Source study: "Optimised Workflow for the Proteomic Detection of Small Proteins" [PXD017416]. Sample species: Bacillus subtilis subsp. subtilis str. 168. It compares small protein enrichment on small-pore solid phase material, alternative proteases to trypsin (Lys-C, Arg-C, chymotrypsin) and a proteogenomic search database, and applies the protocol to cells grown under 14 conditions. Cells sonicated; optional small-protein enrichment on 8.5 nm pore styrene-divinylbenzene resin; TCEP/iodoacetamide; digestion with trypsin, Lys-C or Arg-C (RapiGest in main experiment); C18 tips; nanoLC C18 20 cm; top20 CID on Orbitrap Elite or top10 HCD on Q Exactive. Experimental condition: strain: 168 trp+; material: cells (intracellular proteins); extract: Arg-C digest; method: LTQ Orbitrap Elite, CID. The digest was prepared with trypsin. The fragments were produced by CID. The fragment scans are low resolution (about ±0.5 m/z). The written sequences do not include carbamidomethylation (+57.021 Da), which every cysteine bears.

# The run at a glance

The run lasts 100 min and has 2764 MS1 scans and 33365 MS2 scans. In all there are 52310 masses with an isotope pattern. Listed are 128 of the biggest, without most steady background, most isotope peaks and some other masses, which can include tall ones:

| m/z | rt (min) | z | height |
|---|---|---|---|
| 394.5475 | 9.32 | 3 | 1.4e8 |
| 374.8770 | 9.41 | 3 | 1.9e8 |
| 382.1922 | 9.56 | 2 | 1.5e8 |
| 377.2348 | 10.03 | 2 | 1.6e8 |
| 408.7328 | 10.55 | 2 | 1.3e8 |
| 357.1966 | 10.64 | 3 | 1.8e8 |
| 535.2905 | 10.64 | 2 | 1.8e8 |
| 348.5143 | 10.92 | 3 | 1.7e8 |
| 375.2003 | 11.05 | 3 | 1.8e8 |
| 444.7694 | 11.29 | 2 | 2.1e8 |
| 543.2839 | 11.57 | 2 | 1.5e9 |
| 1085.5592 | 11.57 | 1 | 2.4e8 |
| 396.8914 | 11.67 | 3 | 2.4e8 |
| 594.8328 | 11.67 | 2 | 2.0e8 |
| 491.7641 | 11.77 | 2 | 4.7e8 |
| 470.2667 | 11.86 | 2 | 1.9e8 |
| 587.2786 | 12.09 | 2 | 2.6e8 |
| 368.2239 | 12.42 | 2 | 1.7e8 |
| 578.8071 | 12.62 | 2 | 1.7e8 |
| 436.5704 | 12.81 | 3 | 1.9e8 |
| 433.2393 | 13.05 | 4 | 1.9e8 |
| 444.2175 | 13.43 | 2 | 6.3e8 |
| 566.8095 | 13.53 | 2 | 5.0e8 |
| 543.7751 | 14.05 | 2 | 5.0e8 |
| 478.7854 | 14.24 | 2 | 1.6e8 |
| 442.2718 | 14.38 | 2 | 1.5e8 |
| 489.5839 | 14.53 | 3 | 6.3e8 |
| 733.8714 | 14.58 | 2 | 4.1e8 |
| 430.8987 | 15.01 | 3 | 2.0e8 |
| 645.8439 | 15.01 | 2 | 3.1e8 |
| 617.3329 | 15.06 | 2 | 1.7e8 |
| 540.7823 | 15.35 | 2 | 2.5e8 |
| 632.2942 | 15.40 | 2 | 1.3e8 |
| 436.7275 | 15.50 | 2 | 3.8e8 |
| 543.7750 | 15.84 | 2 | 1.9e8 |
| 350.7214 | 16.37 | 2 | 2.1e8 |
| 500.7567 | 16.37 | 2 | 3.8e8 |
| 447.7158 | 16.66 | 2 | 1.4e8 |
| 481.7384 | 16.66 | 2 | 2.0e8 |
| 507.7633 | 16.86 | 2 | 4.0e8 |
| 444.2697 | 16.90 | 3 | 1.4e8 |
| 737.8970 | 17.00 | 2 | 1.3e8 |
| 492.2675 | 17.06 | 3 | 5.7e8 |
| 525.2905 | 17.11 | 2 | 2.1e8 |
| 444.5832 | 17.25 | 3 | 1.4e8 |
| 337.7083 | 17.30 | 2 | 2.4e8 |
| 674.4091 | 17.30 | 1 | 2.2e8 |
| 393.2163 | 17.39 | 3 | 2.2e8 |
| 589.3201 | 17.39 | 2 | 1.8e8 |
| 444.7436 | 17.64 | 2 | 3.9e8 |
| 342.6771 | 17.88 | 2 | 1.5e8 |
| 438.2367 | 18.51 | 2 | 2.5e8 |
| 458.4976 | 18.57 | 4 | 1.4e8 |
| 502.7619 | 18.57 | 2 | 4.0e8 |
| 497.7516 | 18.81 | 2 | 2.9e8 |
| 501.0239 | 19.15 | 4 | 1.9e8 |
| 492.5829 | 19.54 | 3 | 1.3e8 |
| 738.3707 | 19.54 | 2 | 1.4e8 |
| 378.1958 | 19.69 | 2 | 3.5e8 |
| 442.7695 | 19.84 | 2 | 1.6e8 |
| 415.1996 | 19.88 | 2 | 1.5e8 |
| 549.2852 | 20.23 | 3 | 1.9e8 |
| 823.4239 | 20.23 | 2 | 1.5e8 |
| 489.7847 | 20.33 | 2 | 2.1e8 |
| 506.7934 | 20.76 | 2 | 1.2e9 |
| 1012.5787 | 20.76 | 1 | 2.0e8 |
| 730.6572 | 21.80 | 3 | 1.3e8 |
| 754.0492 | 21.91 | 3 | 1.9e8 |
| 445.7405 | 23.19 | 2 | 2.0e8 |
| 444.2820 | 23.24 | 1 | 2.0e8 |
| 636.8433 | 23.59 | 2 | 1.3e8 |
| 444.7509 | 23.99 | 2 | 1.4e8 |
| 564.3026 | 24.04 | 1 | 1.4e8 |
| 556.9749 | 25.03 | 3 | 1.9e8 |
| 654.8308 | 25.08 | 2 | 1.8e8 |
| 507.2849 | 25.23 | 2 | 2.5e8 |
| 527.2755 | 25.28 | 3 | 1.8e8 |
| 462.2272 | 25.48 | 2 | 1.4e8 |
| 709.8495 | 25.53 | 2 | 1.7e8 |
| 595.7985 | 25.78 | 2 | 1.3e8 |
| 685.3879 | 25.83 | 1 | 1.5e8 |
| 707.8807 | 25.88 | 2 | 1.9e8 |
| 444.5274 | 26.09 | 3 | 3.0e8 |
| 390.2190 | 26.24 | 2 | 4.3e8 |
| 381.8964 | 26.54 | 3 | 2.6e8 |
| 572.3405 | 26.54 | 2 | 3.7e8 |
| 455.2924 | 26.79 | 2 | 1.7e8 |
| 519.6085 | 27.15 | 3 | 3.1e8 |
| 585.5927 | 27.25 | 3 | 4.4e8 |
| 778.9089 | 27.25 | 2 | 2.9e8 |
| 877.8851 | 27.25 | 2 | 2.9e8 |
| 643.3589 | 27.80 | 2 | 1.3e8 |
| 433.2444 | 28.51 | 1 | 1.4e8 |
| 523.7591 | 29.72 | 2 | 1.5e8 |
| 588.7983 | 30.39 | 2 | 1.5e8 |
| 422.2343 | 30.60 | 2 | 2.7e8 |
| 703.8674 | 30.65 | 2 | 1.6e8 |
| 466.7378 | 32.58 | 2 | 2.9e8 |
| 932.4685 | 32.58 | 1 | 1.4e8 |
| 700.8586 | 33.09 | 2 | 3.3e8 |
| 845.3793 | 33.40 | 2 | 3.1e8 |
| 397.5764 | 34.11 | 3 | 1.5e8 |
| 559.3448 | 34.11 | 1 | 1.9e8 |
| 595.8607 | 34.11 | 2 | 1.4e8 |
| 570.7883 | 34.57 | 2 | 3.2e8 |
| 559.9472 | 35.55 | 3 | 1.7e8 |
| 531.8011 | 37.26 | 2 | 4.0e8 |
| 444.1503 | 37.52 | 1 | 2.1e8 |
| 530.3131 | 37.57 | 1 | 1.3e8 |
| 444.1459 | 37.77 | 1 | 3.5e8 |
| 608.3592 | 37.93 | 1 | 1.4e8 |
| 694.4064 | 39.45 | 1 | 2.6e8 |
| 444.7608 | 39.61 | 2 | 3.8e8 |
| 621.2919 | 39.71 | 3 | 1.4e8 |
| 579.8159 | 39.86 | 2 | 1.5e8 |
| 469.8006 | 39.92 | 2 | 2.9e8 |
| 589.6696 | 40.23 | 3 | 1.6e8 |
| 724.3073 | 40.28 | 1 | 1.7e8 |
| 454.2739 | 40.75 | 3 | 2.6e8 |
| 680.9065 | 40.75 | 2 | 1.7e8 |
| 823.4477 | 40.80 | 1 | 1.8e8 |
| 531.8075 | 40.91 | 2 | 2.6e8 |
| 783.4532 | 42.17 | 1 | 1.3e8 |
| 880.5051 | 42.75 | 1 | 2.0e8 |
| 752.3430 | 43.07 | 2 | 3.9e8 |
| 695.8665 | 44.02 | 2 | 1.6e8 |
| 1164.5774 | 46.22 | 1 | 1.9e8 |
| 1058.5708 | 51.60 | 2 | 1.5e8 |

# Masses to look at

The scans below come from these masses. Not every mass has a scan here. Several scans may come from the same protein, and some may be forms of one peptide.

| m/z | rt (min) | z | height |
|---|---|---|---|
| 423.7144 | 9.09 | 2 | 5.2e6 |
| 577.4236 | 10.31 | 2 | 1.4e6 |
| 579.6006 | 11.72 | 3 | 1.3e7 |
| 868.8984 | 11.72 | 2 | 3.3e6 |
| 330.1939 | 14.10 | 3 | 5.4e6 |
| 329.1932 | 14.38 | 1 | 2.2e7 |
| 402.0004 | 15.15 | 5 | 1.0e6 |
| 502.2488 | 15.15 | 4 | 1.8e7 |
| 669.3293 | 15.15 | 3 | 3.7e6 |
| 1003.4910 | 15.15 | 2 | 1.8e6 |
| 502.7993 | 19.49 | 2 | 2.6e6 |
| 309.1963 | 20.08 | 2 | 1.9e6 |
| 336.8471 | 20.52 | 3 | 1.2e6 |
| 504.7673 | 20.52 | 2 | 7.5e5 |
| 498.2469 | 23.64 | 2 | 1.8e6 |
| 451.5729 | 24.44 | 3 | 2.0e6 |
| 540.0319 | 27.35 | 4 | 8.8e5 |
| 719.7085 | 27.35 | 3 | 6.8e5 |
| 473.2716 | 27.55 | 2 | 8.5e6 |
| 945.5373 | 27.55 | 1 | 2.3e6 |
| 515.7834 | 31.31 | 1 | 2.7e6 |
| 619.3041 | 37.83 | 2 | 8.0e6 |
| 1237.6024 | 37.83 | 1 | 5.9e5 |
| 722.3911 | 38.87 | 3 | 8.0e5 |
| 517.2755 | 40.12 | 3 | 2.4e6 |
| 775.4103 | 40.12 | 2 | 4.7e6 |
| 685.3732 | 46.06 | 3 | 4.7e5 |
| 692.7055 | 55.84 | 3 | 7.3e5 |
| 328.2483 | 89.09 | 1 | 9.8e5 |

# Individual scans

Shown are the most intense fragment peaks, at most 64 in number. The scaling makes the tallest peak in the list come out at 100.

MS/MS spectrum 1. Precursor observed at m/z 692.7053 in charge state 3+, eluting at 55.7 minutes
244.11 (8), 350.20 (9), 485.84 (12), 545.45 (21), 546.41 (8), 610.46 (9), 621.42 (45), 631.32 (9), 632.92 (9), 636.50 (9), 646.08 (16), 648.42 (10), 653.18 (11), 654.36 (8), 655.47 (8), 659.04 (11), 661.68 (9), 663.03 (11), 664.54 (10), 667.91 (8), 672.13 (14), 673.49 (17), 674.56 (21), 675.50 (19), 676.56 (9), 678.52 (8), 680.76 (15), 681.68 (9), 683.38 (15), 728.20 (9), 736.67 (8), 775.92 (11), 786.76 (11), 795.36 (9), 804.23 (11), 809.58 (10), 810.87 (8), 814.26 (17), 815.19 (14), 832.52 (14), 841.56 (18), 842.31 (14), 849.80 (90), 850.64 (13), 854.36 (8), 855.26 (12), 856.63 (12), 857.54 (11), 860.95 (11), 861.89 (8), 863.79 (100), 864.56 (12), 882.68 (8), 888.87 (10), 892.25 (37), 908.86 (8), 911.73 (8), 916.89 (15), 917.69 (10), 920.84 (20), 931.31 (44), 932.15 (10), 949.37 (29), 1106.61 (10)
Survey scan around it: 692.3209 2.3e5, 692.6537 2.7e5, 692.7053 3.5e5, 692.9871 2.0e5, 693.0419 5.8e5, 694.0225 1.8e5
Annotated peaks:
y(2) +PK 244.11
y(5) +GML 545.45
y(6) +K 673.49
y(13)²⁺ 736.67
y(15)²⁺ +PE 849.80
y(16)²⁺ +Y 931.31
y(16)³⁺ 621.42
b(9) 1106.61
b(10)²⁺ +L 610.46
b(11)²⁺ +A 646.08
b(14)²⁺ +IKG 795.36
y(6)-H2O 655.47
y(7) or b(14)-NH3²⁺ 786.76
y(5) 13C 546.41
What it could be:
  TNYPEKMLELAIKGMLPK - firm
From: Large ribosomal subunit protein uL13 (rplM, P70974)

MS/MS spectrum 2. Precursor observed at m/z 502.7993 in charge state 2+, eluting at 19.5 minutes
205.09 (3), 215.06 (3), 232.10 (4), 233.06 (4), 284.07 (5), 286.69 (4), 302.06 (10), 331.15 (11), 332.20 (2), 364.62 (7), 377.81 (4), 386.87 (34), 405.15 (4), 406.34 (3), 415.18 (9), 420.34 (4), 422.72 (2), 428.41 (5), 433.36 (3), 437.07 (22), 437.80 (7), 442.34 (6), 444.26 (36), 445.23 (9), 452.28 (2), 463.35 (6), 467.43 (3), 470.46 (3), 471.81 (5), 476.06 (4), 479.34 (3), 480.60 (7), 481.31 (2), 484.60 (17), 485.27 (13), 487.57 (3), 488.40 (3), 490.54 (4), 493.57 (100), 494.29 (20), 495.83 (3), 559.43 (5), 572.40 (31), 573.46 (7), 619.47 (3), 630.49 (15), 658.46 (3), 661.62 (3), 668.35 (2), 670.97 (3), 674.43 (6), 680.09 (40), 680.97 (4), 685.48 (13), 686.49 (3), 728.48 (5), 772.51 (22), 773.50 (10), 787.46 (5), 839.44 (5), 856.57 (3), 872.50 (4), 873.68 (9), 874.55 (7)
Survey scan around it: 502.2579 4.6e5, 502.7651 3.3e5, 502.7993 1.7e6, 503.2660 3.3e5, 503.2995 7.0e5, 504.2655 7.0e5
Annotated peaks:
y(2) +GR 232.10
y(3) +V 331.15
y(4) +I 444.26
y(5) +K 572.40
y(6) +L 685.48
y(7) +S 772.51
y(7)²⁺ 386.87
y(8) +T 873.68
b(2) +MT 233.06
b(4) +SL 433.36
b(6) +KI 674.43
b(7) +V 773.50
y(8)-NH3 856.57
b(3)-H2O 302.06
b(4)-H2O 415.18
a(2) 205.09
p-H2O²⁺ 493.57
y(4) 13C 445.23
y(5) 13C 573.46
y(6) 13C 686.49
What it could be:
  MTSLKIVGR - firm
From: D-3-phosphoglycerate dehydrogenase (serA, P35136)

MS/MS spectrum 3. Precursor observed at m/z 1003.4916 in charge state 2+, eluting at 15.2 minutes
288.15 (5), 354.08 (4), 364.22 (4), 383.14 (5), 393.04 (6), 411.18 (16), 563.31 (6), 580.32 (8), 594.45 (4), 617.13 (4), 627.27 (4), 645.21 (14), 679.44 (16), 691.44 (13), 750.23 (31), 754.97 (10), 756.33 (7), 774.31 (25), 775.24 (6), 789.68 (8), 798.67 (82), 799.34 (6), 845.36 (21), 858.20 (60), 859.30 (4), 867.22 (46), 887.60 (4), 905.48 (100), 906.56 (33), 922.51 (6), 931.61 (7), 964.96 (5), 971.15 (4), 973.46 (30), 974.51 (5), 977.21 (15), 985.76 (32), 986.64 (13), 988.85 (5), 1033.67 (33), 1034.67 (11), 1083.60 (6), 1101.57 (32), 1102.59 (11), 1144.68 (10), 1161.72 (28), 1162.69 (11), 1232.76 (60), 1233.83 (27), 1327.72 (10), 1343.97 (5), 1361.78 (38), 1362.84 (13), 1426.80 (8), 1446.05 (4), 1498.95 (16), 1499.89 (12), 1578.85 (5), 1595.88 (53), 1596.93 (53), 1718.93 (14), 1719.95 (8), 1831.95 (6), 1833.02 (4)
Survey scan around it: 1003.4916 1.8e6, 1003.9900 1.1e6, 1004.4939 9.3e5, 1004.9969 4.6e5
Annotated peaks:
y(2) +LR 288.15
y(4) +YE 580.32
y(5) +V 679.44
y(7) +PE 905.48
y(8) +K 1033.67
y(9) +Q 1161.72
y(10) +A 1232.76
y(10)²⁺ 617.13
y(11) +E 1361.78
y(12) +H 1498.95
y(12)²⁺ 750.23
y(13) +P 1595.88
y(13)²⁺ 798.67
y(14)²⁺ +H 867.22
y(15)²⁺ +E 931.61
b(4) 411.18
b(6) +PH 645.21
b(7) +E 774.31
b(8) +A 845.36
b(9) +Q 973.46
b(10) +K 1101.57
b(12) +PE 1327.72
b(13) +V 1426.80
b(15) +YE 1718.93
b(16) +L 1831.95
y(4)-NH3 563.31
y(7)-H2O 887.60
y(9)-NH3 1144.68
y(13)-NH3 1578.85
y(14)-H2O²⁺ 858.20
y(15)-H2O²⁺ 922.51
b(6)-H2O 627.27
b(7)-H2O 756.33
b(10)-H2O 1083.60
a(4) 383.14
b(7) 13C 775.24
y(7) 13C 906.56
b(9) 13C 974.51
y(8) 13C 1034.67
b(10) 13C 1102.59
y(9) 13C 1162.69
y(10) 13C 1233.83
y(11) 13C 1362.84
y(12) 13C 1499.89
y(13) 13C 1596.93
b(15) 13C 1719.95
b(16) 13C 1833.02
What it could be:
  GSEHPHEAQKPEVYELR - firm
From: Large ribosomal subunit protein uL13 (rplM, P70974)

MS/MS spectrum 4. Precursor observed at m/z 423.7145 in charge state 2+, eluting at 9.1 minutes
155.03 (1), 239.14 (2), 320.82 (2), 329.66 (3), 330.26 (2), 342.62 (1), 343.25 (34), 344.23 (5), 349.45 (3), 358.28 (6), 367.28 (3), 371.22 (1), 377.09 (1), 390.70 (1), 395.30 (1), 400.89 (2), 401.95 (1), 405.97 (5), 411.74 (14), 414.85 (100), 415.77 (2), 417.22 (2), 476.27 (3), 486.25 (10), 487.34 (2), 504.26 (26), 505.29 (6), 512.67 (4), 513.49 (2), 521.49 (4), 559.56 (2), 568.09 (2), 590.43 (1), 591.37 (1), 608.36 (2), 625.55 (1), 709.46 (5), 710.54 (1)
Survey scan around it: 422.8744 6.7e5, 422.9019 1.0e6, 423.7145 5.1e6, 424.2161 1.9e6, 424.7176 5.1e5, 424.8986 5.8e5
Annotated peaks:
y(4) 343.25
y(6) +QH 608.36
y(7) +T 709.46
b(2) +HT 239.14
b(3) +Q 367.28
b(4) +H 504.26
b(6)²⁺ +PG 329.66
b(4)-H2O 486.25
a(4) 476.27
p-H2O²⁺ 414.85
b(4) 13C 505.29
y(7) 13C 710.54
What it could be:
  HTQHPGGL - firm
From: Large ribosomal subunit protein uL13 (rplM, P70974)

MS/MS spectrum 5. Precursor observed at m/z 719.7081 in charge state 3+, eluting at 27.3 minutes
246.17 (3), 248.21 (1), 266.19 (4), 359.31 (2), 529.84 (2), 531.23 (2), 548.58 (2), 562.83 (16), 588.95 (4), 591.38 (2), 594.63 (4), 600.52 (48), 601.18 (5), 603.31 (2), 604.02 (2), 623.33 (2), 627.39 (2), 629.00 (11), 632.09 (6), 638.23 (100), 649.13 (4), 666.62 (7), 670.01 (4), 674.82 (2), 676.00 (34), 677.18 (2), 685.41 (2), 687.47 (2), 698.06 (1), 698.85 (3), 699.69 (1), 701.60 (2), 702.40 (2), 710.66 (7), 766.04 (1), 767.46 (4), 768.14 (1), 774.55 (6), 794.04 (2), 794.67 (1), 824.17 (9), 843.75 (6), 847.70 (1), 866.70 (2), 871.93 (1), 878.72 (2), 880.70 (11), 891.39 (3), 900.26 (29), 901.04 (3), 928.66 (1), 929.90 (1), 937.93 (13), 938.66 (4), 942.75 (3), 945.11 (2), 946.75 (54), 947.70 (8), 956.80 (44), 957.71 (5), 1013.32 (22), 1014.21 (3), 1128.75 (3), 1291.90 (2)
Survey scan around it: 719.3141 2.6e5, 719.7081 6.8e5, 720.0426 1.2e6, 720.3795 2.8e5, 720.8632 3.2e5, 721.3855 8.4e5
Annotated peaks:
y(2) +IN 246.17
y(8) 880.70
y(17)²⁺ 946.75
b(2) +HK 266.19
b(10)²⁺ 588.95
b(14)²⁺ 794.04
b(15)²⁺ +V 843.75
b(15)³⁺ 562.83
b(16)²⁺ +I 900.26
b(16)³⁺ 600.52
b(17)²⁺ +I 956.80
b(17)³⁺ 638.23
b(18)²⁺ +I 1013.32
b(18)³⁺ 676.00
y(17)-NH3²⁺ or y(17)-H2O²⁺ 937.93
What it could be:
  HKPTYTPHVDTGDHVIIIN - firm
From: Large ribosomal subunit protein uL13 (rplM, P70974)

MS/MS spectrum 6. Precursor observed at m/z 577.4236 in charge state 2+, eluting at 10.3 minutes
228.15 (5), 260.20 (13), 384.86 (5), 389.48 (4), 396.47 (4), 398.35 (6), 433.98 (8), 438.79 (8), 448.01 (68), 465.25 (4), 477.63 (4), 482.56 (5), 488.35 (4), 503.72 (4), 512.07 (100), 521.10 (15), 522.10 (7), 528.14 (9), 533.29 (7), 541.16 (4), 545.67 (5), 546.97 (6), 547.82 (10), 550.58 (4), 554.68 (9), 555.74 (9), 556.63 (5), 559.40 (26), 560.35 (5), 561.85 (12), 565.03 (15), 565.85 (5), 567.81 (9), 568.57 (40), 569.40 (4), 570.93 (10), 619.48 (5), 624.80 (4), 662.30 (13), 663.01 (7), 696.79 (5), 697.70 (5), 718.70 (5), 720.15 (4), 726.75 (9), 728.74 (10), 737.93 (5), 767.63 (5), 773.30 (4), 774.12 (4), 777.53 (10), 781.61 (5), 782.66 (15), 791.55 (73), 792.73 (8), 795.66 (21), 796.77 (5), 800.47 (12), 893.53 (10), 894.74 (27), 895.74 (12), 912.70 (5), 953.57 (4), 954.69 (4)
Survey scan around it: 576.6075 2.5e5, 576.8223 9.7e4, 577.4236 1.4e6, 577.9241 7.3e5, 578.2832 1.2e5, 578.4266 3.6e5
Annotated peaks: none made
What it could be: unknown

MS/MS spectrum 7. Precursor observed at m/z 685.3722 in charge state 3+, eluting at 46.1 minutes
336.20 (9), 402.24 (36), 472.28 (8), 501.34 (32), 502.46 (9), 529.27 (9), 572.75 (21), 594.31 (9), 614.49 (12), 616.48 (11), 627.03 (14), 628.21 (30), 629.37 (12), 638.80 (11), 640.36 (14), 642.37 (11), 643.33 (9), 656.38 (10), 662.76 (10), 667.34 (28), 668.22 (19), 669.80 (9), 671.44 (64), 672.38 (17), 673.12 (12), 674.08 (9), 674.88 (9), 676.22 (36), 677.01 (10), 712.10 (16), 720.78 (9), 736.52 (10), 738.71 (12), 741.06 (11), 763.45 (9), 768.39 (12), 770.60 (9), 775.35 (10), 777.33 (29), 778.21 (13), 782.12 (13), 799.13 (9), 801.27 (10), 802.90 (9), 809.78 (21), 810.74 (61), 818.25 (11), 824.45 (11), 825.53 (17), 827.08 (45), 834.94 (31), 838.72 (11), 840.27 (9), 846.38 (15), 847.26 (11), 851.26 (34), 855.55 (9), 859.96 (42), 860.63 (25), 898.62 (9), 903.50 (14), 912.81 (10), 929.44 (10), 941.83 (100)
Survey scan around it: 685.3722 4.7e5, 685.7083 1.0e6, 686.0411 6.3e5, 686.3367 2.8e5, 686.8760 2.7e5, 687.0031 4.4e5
Annotated peaks:
y(4) 402.24
y(5) +V 501.34
y(6) +I 614.49
y(7) +G 671.44
y(14)²⁺ 738.71
y(15)²⁺ +S 782.12
y(16)²⁺ +G 810.74
y(17)²⁺ +V 859.96
y(18)²⁺ +Y 941.83
y(18)³⁺ 628.21
b(3) +TAY 336.20
b(16)²⁺ 827.08
b(17)²⁺ +G 855.55
y(5) 13C 502.46
y(7) 13C 672.38
What it could be:
  TAYVGSELYGKTLGIVGLGR - firm
From: D-3-phosphoglycerate dehydrogenase (serA, P35136)

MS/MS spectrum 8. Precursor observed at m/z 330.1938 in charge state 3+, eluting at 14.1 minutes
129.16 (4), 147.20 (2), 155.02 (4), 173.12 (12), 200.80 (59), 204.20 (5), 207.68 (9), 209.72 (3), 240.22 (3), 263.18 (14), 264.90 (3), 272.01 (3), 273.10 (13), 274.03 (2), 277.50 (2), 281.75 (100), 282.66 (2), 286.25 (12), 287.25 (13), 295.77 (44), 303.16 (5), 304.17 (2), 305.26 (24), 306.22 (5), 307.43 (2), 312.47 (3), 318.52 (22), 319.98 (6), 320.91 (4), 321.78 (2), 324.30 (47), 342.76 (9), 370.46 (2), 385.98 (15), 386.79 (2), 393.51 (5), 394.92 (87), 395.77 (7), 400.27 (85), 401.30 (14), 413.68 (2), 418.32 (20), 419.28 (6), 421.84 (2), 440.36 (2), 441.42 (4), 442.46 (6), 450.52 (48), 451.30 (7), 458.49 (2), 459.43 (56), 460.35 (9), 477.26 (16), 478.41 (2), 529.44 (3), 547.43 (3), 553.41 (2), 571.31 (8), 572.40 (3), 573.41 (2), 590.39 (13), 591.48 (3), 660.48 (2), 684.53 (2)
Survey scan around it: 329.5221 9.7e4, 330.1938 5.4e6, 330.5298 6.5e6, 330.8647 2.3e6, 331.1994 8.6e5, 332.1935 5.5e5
Annotated peaks:
y(1) +K 147.20
y(2) +G 204.20
y(3) +T 305.26
y(4) +L 418.32
y(4)²⁺ 209.72
y(5) +E 547.43
y(6) +I 660.48
y(7)²⁺ +K 394.92
y(8)²⁺ +E 459.43
b(5) 571.31
b(5)²⁺ 286.25
b(6)²⁺ +L 342.76
b(8)²⁺ +TG 421.84
y(1)-H2O 129.16
y(3)-H2O 287.25
y(7)-H2O²⁺ 385.98
a(2) 173.12
p-H2O³⁺ 324.30
y(4) 13C 419.28
b(5) 13C 572.40
What it could be:
  AEKIELTGK - firm
From: Large ribosomal subunit protein uL13 (rplM, P70974)

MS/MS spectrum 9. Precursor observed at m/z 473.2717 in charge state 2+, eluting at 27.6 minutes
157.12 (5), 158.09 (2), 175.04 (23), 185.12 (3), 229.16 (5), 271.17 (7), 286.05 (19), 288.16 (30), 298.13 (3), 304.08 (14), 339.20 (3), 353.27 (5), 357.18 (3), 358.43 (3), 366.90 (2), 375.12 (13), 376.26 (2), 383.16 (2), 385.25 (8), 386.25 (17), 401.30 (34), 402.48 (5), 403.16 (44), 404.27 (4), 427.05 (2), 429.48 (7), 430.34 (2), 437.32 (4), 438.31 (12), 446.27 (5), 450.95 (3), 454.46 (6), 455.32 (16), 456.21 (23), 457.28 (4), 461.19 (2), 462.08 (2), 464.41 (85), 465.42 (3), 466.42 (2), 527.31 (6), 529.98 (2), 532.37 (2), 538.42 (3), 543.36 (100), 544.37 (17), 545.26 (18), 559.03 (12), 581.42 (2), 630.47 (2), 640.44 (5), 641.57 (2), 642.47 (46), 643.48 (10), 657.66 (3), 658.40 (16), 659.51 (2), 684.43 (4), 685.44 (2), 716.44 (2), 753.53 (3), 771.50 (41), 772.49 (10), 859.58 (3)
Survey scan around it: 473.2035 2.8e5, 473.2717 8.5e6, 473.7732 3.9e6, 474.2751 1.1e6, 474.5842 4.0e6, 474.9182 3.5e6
Annotated peaks:
y(2) +LR 288.16
y(3) +I 401.30
y(5) +AA 543.36
y(6) +V 642.47
y(7) +E 771.50
y(7)²⁺ 386.25
b(3) +SSE 304.08
b(4) +V 403.16
b(6) +AA 545.26
b(7) +I 658.40
y(2)-NH3 271.17
y(4)-NH3 455.32
b(3)-H2O 286.05
b(4)-H2O 385.25
b(5)-H2O 456.21
b(6)-H2O 527.31
a(5) 446.27
b(2) or y(1) 175.04
p-H2O²⁺ 464.41
y(3) 13C 402.48
b(4) 13C 404.27
b(5)-H2O 13C 457.28
y(5) 13C 544.37
y(6) 13C 643.48
b(7) 13C 659.51
y(7) 13C 772.49
What it could be:
  SSEVAAILR - firm
From: Large ribosomal subunit protein uL13 (rplM, P70974)

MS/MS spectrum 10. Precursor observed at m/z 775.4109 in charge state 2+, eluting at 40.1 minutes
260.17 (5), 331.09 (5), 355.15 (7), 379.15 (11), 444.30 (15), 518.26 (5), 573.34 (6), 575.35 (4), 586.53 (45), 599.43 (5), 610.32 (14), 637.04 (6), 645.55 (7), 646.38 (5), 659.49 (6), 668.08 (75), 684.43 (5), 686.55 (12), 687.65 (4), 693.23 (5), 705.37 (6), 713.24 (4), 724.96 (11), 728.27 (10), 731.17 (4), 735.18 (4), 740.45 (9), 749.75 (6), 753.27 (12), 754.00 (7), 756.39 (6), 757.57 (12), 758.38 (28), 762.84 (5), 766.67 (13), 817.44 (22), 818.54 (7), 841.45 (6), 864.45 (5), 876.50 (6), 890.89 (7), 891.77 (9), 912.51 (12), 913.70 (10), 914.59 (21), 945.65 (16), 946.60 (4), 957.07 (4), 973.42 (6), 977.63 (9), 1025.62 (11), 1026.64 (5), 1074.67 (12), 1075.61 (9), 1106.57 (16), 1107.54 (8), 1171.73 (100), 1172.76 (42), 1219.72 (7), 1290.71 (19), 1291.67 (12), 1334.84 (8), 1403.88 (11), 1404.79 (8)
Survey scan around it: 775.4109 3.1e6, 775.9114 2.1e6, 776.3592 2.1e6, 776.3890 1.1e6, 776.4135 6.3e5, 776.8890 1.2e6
Relative to scan 1, this peptide measures about 526.29 Da lighter. Recurring here: scan 1's b(9) and b(10)²⁺. Moved by the same mass, divided by the ion's charge: that scan's y(15)²⁺ to 586.53 (y(10)²⁺ here), y(16)²⁺ to 668.08 (y(11)²⁺ here).
Annotated peaks:
y(2) +IK 260.17
y(4) +LA 444.30
y(5) +E 573.34
y(6) +L 686.55
y(7) +M 817.44
y(8) +K 945.65
y(9) +E 1074.67
y(10) +P 1171.73
y(10)²⁺ 586.53
y(11) +Y 1334.84
y(11)²⁺ 668.08
y(12)²⁺ +N 724.96
b(3) +TNY 379.15
b(7) 864.45
b(8) +L 977.63
b(9) +E 1106.57
b(10) +L 1219.72
b(10)²⁺ 610.32
b(11) +A 1290.71
b(12) +I 1403.88
a(6) 705.37
p-H2O²⁺ 766.67
y(6) 13C 687.65
y(7) 13C 818.54
y(8) 13C 946.60
y(9) 13C 1075.61
b(9) 13C 1107.54
y(10) 13C 1172.76
b(11) 13C 1291.67
b(12) 13C 1404.79
What it could be:
  TNYPEKMLELAIK - firm
From: Large ribosomal subunit protein uL13 (rplM, P70974)

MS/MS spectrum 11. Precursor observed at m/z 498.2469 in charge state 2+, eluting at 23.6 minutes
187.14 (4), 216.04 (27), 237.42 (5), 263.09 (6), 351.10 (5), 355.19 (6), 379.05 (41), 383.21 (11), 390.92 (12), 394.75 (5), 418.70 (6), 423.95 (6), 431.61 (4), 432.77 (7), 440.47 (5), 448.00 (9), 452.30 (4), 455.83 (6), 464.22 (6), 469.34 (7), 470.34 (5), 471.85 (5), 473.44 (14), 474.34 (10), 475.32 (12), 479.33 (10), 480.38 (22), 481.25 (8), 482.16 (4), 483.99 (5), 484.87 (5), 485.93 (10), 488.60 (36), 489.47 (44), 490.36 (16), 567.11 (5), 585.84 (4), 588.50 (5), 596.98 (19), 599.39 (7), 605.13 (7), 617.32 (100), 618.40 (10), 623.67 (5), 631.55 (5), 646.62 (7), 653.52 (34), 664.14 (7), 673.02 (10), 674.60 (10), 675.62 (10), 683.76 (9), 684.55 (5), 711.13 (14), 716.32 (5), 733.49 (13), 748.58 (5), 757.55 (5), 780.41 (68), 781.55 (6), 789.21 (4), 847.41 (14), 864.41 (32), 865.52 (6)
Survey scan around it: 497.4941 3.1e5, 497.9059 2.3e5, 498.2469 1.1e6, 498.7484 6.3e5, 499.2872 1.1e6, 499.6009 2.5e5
Compared with scan 10, this peptide measures about 554.33 Da lighter. The peaks in common include scan 10's b(3) and b(7). Moved by the same mass, divided by the ion's charge: that scan's y(7) to 263.09 (y(2) here), y(10) to 617.32 (y(5) here), y(11) to 780.41 (y(6) here), y(11)²⁺ to 390.92 (y(6)²⁺ here), y(12)²⁺ to 448.00 (y(7)²⁺ here).
Annotated peaks:
y(2) +ML 263.09
y(5) +PEK 617.32
y(6) +Y 780.41
y(6)²⁺ 390.92
y(7)²⁺ +N 448.00
b(2) +TN 216.04
b(3) +Y 379.05
b(6) +PEK 733.49
b(7) +M 864.41
y(5)-H2O 599.39
b(6)-NH3 716.32
b(7)-NH3 847.41
a(3) 351.10
p-H2O²⁺ 489.47
y(5) 13C 618.40
y(6) 13C 781.55
b(7) 13C 865.52
What it could be:
  TNYPEKML - firm
From: Large ribosomal subunit protein uL13 (rplM, P70974)

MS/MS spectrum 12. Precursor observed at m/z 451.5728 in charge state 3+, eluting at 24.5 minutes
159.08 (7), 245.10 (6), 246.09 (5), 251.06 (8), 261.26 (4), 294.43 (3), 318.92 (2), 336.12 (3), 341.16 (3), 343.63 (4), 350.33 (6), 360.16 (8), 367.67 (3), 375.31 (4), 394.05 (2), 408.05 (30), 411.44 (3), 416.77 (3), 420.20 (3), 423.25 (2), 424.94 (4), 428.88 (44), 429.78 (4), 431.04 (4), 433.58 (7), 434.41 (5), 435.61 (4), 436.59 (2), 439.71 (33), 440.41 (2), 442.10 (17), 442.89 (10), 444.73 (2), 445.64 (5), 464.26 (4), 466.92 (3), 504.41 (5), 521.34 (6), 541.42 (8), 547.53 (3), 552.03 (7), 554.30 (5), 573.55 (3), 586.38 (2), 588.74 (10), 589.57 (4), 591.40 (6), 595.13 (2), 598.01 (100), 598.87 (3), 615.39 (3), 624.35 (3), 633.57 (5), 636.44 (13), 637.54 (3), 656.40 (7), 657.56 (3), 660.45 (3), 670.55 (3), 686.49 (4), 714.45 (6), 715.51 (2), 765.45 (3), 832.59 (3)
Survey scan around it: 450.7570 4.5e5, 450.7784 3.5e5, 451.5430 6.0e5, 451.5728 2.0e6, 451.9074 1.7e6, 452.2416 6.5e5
Annotated peaks:
y(3) +FNK 408.05
y(4) +L 521.34
y(5) +D 636.44
y(6) +E 765.45
y(10)²⁺ 598.01
b(2) +SA 159.08
y(5) 13C 637.54
What it could be:
  SATKVTEDLFNK - firm
From: D-3-phosphoglycerate dehydrogenase (serA, P35136)

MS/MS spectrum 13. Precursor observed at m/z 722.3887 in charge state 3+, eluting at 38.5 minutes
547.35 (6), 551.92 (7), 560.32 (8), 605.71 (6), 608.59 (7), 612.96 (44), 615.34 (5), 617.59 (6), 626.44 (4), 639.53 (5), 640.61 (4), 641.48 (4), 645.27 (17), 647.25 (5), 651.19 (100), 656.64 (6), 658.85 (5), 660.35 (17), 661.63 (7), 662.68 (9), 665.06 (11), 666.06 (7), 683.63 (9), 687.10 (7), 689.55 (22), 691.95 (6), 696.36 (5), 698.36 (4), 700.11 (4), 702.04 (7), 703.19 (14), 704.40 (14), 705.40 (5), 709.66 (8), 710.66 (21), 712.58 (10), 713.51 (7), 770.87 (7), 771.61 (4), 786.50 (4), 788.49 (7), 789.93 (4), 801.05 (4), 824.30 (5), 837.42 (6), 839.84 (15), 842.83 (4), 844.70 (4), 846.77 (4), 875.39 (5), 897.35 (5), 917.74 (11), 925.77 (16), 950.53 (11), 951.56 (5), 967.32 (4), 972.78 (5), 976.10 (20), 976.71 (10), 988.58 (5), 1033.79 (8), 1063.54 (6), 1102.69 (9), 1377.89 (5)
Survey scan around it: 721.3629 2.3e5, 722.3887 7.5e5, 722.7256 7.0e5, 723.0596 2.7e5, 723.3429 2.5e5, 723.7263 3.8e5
Annotated peaks:
y(5) 547.35
y(6) +I 660.35
y(7) +K 788.49
y(8) +E 917.74
y(9) +A 988.58
y(10) +N 1102.69
y(10)²⁺ 551.92
y(11)²⁺ +I 608.59
y(12)²⁺ +I 665.06
y(15)²⁺ +HVI 839.84
y(15)³⁺ 560.32
y(17)²⁺ +GD 925.77
y(18)²⁺ +T 976.10
y(18)³⁺ 651.19
y(19)²⁺ +D 1033.79
b(8) 837.42
b(9) +I 950.53
b(10) +I 1063.54
b(13) +NAE 1377.89
y(13)-H2O²⁺ 712.58
b(13)²⁺ or y(19)³⁺ 689.55
b(9) 13C 951.56
What it could be:
  VDTGDHVIIINAEKIELTGK - firm
From: Large ribosomal subunit protein uL13 (rplM, P70974)

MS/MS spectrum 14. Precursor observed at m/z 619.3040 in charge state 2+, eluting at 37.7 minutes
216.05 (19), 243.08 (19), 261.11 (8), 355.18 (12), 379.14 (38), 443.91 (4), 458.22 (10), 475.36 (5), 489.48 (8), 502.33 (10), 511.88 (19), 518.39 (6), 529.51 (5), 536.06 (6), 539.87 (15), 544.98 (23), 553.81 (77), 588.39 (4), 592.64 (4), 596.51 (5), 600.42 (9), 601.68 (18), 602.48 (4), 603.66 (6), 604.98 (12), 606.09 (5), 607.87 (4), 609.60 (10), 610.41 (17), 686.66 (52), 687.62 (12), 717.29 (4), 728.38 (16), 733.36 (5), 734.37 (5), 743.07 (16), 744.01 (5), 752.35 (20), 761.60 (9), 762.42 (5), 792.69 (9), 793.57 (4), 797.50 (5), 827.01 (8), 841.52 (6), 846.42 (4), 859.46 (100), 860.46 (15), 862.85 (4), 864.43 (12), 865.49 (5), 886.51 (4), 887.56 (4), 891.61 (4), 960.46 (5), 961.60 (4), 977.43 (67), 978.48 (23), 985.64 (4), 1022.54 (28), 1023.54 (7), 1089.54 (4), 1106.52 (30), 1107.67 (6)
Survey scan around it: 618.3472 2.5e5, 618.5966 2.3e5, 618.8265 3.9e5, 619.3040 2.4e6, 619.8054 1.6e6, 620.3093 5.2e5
Against scan 11, the neutral mass is about 242.11 Da heavier. The peaks in common include scan 11's b(2), b(3), b(6) and b(7). Shifted by that mass, divided by the ion's charge: scan 11's y(5) to 859.46 (y(7) here), y(6) to 1022.54 (y(8) here), y(6)²⁺ to 511.88 (y(8)²⁺ here).
Annotated peaks:
y(2) +EL 261.11
y(7) 859.46
y(8) +Y 1022.54
y(8)²⁺ 511.88
b(2) +TN 216.05
b(3) +Y 379.14
b(6) +PEK 733.36
b(7) +M 864.43
b(8) +L 977.43
b(9) +E 1106.52
b(9)²⁺ 553.81
y(2)-H2O 243.08
y(7)-H2O 841.52
b(4)-H2O 458.22
b(7)-H2O 846.42
b(8)-NH3 960.46
b(9)-NH3 1089.54
p-H2O²⁺ 610.41
y(7) 13C 860.46
b(7) 13C 865.49
b(8) 13C 978.48
y(8) 13C 1023.54
b(9) 13C 1107.67
What it could be:
  TNYPEKMLEL - firm
From: Large ribosomal subunit protein uL13 (rplM, P70974)

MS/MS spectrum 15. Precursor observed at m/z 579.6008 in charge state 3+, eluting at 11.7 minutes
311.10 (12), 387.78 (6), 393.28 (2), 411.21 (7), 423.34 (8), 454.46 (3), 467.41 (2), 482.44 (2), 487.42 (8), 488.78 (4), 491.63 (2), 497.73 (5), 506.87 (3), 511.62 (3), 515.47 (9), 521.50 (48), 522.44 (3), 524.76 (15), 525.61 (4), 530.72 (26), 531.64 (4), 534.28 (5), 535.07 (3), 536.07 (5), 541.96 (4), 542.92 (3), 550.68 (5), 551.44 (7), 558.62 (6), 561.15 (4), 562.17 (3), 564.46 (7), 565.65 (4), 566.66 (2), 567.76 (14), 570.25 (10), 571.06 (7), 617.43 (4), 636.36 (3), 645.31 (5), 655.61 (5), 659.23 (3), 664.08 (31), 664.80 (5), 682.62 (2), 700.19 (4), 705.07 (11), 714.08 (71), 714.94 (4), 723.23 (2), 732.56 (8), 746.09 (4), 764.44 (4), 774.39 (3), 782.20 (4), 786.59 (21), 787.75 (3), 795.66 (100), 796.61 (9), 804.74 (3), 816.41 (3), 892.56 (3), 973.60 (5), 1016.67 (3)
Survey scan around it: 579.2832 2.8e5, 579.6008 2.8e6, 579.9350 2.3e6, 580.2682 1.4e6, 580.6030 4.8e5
Relative to scan 3, this peptide measures about 269.19 Da lighter. The peaks in common include that scan's b(4), b(6) and b(7). Shifted by that mass, divided by the ion's charge: that scan's y(4) to 311.10 (y(2) here), y(7) to 636.36 (y(5) here), y(8) to 764.44 (y(6) here), y(9) to 892.56 (y(7) here), y(13)²⁺ to 664.08 (y(11)²⁺ here).
Annotated peaks:
y(2) +YE 311.10
y(5) +PEV 636.36
y(6) +K 764.44
y(7) +Q 892.56
y(11)²⁺ 664.08
b(4) 411.21
b(6) +PH 645.31
b(7) +E 774.39
b(13)²⁺ 714.08
b(14)²⁺ +Y 795.66
b(14)³⁺ 530.72
b(13)-H2O²⁺ 705.07
b(14)-H2O²⁺ 786.59
b(14)-H2O³⁺ 524.76
What it could be:
  GSEHPHEAQKPEVYE - firm
From: Large ribosomal subunit protein uL13 (rplM, P70974)

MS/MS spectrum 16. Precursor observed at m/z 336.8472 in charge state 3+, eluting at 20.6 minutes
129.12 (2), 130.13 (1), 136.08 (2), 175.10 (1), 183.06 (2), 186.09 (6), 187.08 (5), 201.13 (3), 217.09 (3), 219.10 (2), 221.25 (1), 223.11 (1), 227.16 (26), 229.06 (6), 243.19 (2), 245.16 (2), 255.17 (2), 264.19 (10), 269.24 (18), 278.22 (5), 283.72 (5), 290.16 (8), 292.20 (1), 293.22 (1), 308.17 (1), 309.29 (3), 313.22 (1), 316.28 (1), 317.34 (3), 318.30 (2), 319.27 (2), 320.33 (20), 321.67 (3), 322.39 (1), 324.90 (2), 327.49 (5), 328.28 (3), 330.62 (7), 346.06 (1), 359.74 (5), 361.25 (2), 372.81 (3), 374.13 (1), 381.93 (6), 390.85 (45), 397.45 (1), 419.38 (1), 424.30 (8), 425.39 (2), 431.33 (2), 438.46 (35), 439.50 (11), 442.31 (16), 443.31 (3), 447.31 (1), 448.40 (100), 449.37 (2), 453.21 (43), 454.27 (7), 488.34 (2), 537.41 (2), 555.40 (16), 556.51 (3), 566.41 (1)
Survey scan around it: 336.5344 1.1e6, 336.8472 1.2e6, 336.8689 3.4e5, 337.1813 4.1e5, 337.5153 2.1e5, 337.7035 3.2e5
Annotated peaks:
y(2) +DR 290.16
y(3) +Y 453.21
y(3)²⁺ 227.16
y(4)²⁺ +I 283.72
y(7)²⁺ +SIE 448.40
b(2) +LS 201.13
imm. Y 136.08
y(3) 13C 454.27
What it could be:
  LSIEIYDR - firm
From: Uncharacterized protein (QL281_04845, A0AAQ3EXG3)

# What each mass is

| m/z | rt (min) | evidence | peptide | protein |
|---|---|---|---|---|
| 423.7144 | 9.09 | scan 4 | HTQHPGGL | rplM |
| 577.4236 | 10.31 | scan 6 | unlabelled | - |
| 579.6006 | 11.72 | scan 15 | GSEHPHEAQKPEVYE | rplM |
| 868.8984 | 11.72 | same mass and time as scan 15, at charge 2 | GSEHPHEAQKPEVYE | rplM |
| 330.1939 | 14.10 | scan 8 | AEKIELTGK | rplM |
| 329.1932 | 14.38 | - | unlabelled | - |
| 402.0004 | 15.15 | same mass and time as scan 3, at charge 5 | GSEHPHEAQKPEVYELR | rplM |
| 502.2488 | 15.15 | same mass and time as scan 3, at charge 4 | GSEHPHEAQKPEVYELR | rplM |
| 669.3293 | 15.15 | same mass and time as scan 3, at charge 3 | GSEHPHEAQKPEVYELR | rplM |
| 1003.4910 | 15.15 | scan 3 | GSEHPHEAQKPEVYELR | rplM |
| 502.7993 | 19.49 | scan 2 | MTSLKIVGR | serA |
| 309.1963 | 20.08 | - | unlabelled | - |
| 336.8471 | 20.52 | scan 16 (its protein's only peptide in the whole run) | LSIEIYDR | Uncharacterized protein (A0AAQ3EXG3) (rests on one peptide) |
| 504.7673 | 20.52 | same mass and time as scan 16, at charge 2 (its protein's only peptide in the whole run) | LSIEIYDR | Uncharacterized protein (A0AAQ3EXG3) (rests on one peptide) |
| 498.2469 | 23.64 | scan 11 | TNYPEKML | rplM |
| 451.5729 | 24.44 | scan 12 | SATKVTEDLFNK | serA |
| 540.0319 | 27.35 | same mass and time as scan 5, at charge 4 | HKPTYTPHVDTGDHVIIIN | rplM |
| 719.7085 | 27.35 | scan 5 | HKPTYTPHVDTGDHVIIIN | rplM |
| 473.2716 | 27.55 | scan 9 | SSEVAAILR | rplM |
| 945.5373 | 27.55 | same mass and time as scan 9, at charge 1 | SSEVAAILR | rplM |
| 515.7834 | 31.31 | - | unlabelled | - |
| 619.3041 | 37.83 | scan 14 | TNYPEKMLEL | rplM |
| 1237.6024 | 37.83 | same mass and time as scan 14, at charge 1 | TNYPEKMLEL | rplM |
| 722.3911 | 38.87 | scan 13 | VDTGDHVIIINAEKIELTGK | rplM |
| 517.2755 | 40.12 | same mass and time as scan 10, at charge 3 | TNYPEKMLELAIK | rplM |
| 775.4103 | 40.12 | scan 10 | TNYPEKMLELAIK | rplM |
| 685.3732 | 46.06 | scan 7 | TAYVGSELYGKTLGIVGLGR | serA |
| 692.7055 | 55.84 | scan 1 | TNYPEKMLELAIKGMLPK | rplM |
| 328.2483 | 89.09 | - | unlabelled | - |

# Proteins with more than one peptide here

- Scans 1, 3, 4, 5, 8, 9, 10, 11, 13, 14 and 15: 11 peptides of Large ribosomal subunit protein uL13 (rplM, P70974). These scans cover residues 30-38, 41-68, 78-85, 95-112 and 128-144 of its 145 residues.
- Scans 2, 7 and 12: 3 peptides of D-3-phosphoglycerate dehydrogenase (serA, P35136). These scans cover residues 48-68 and 129-148 of its 525 residues.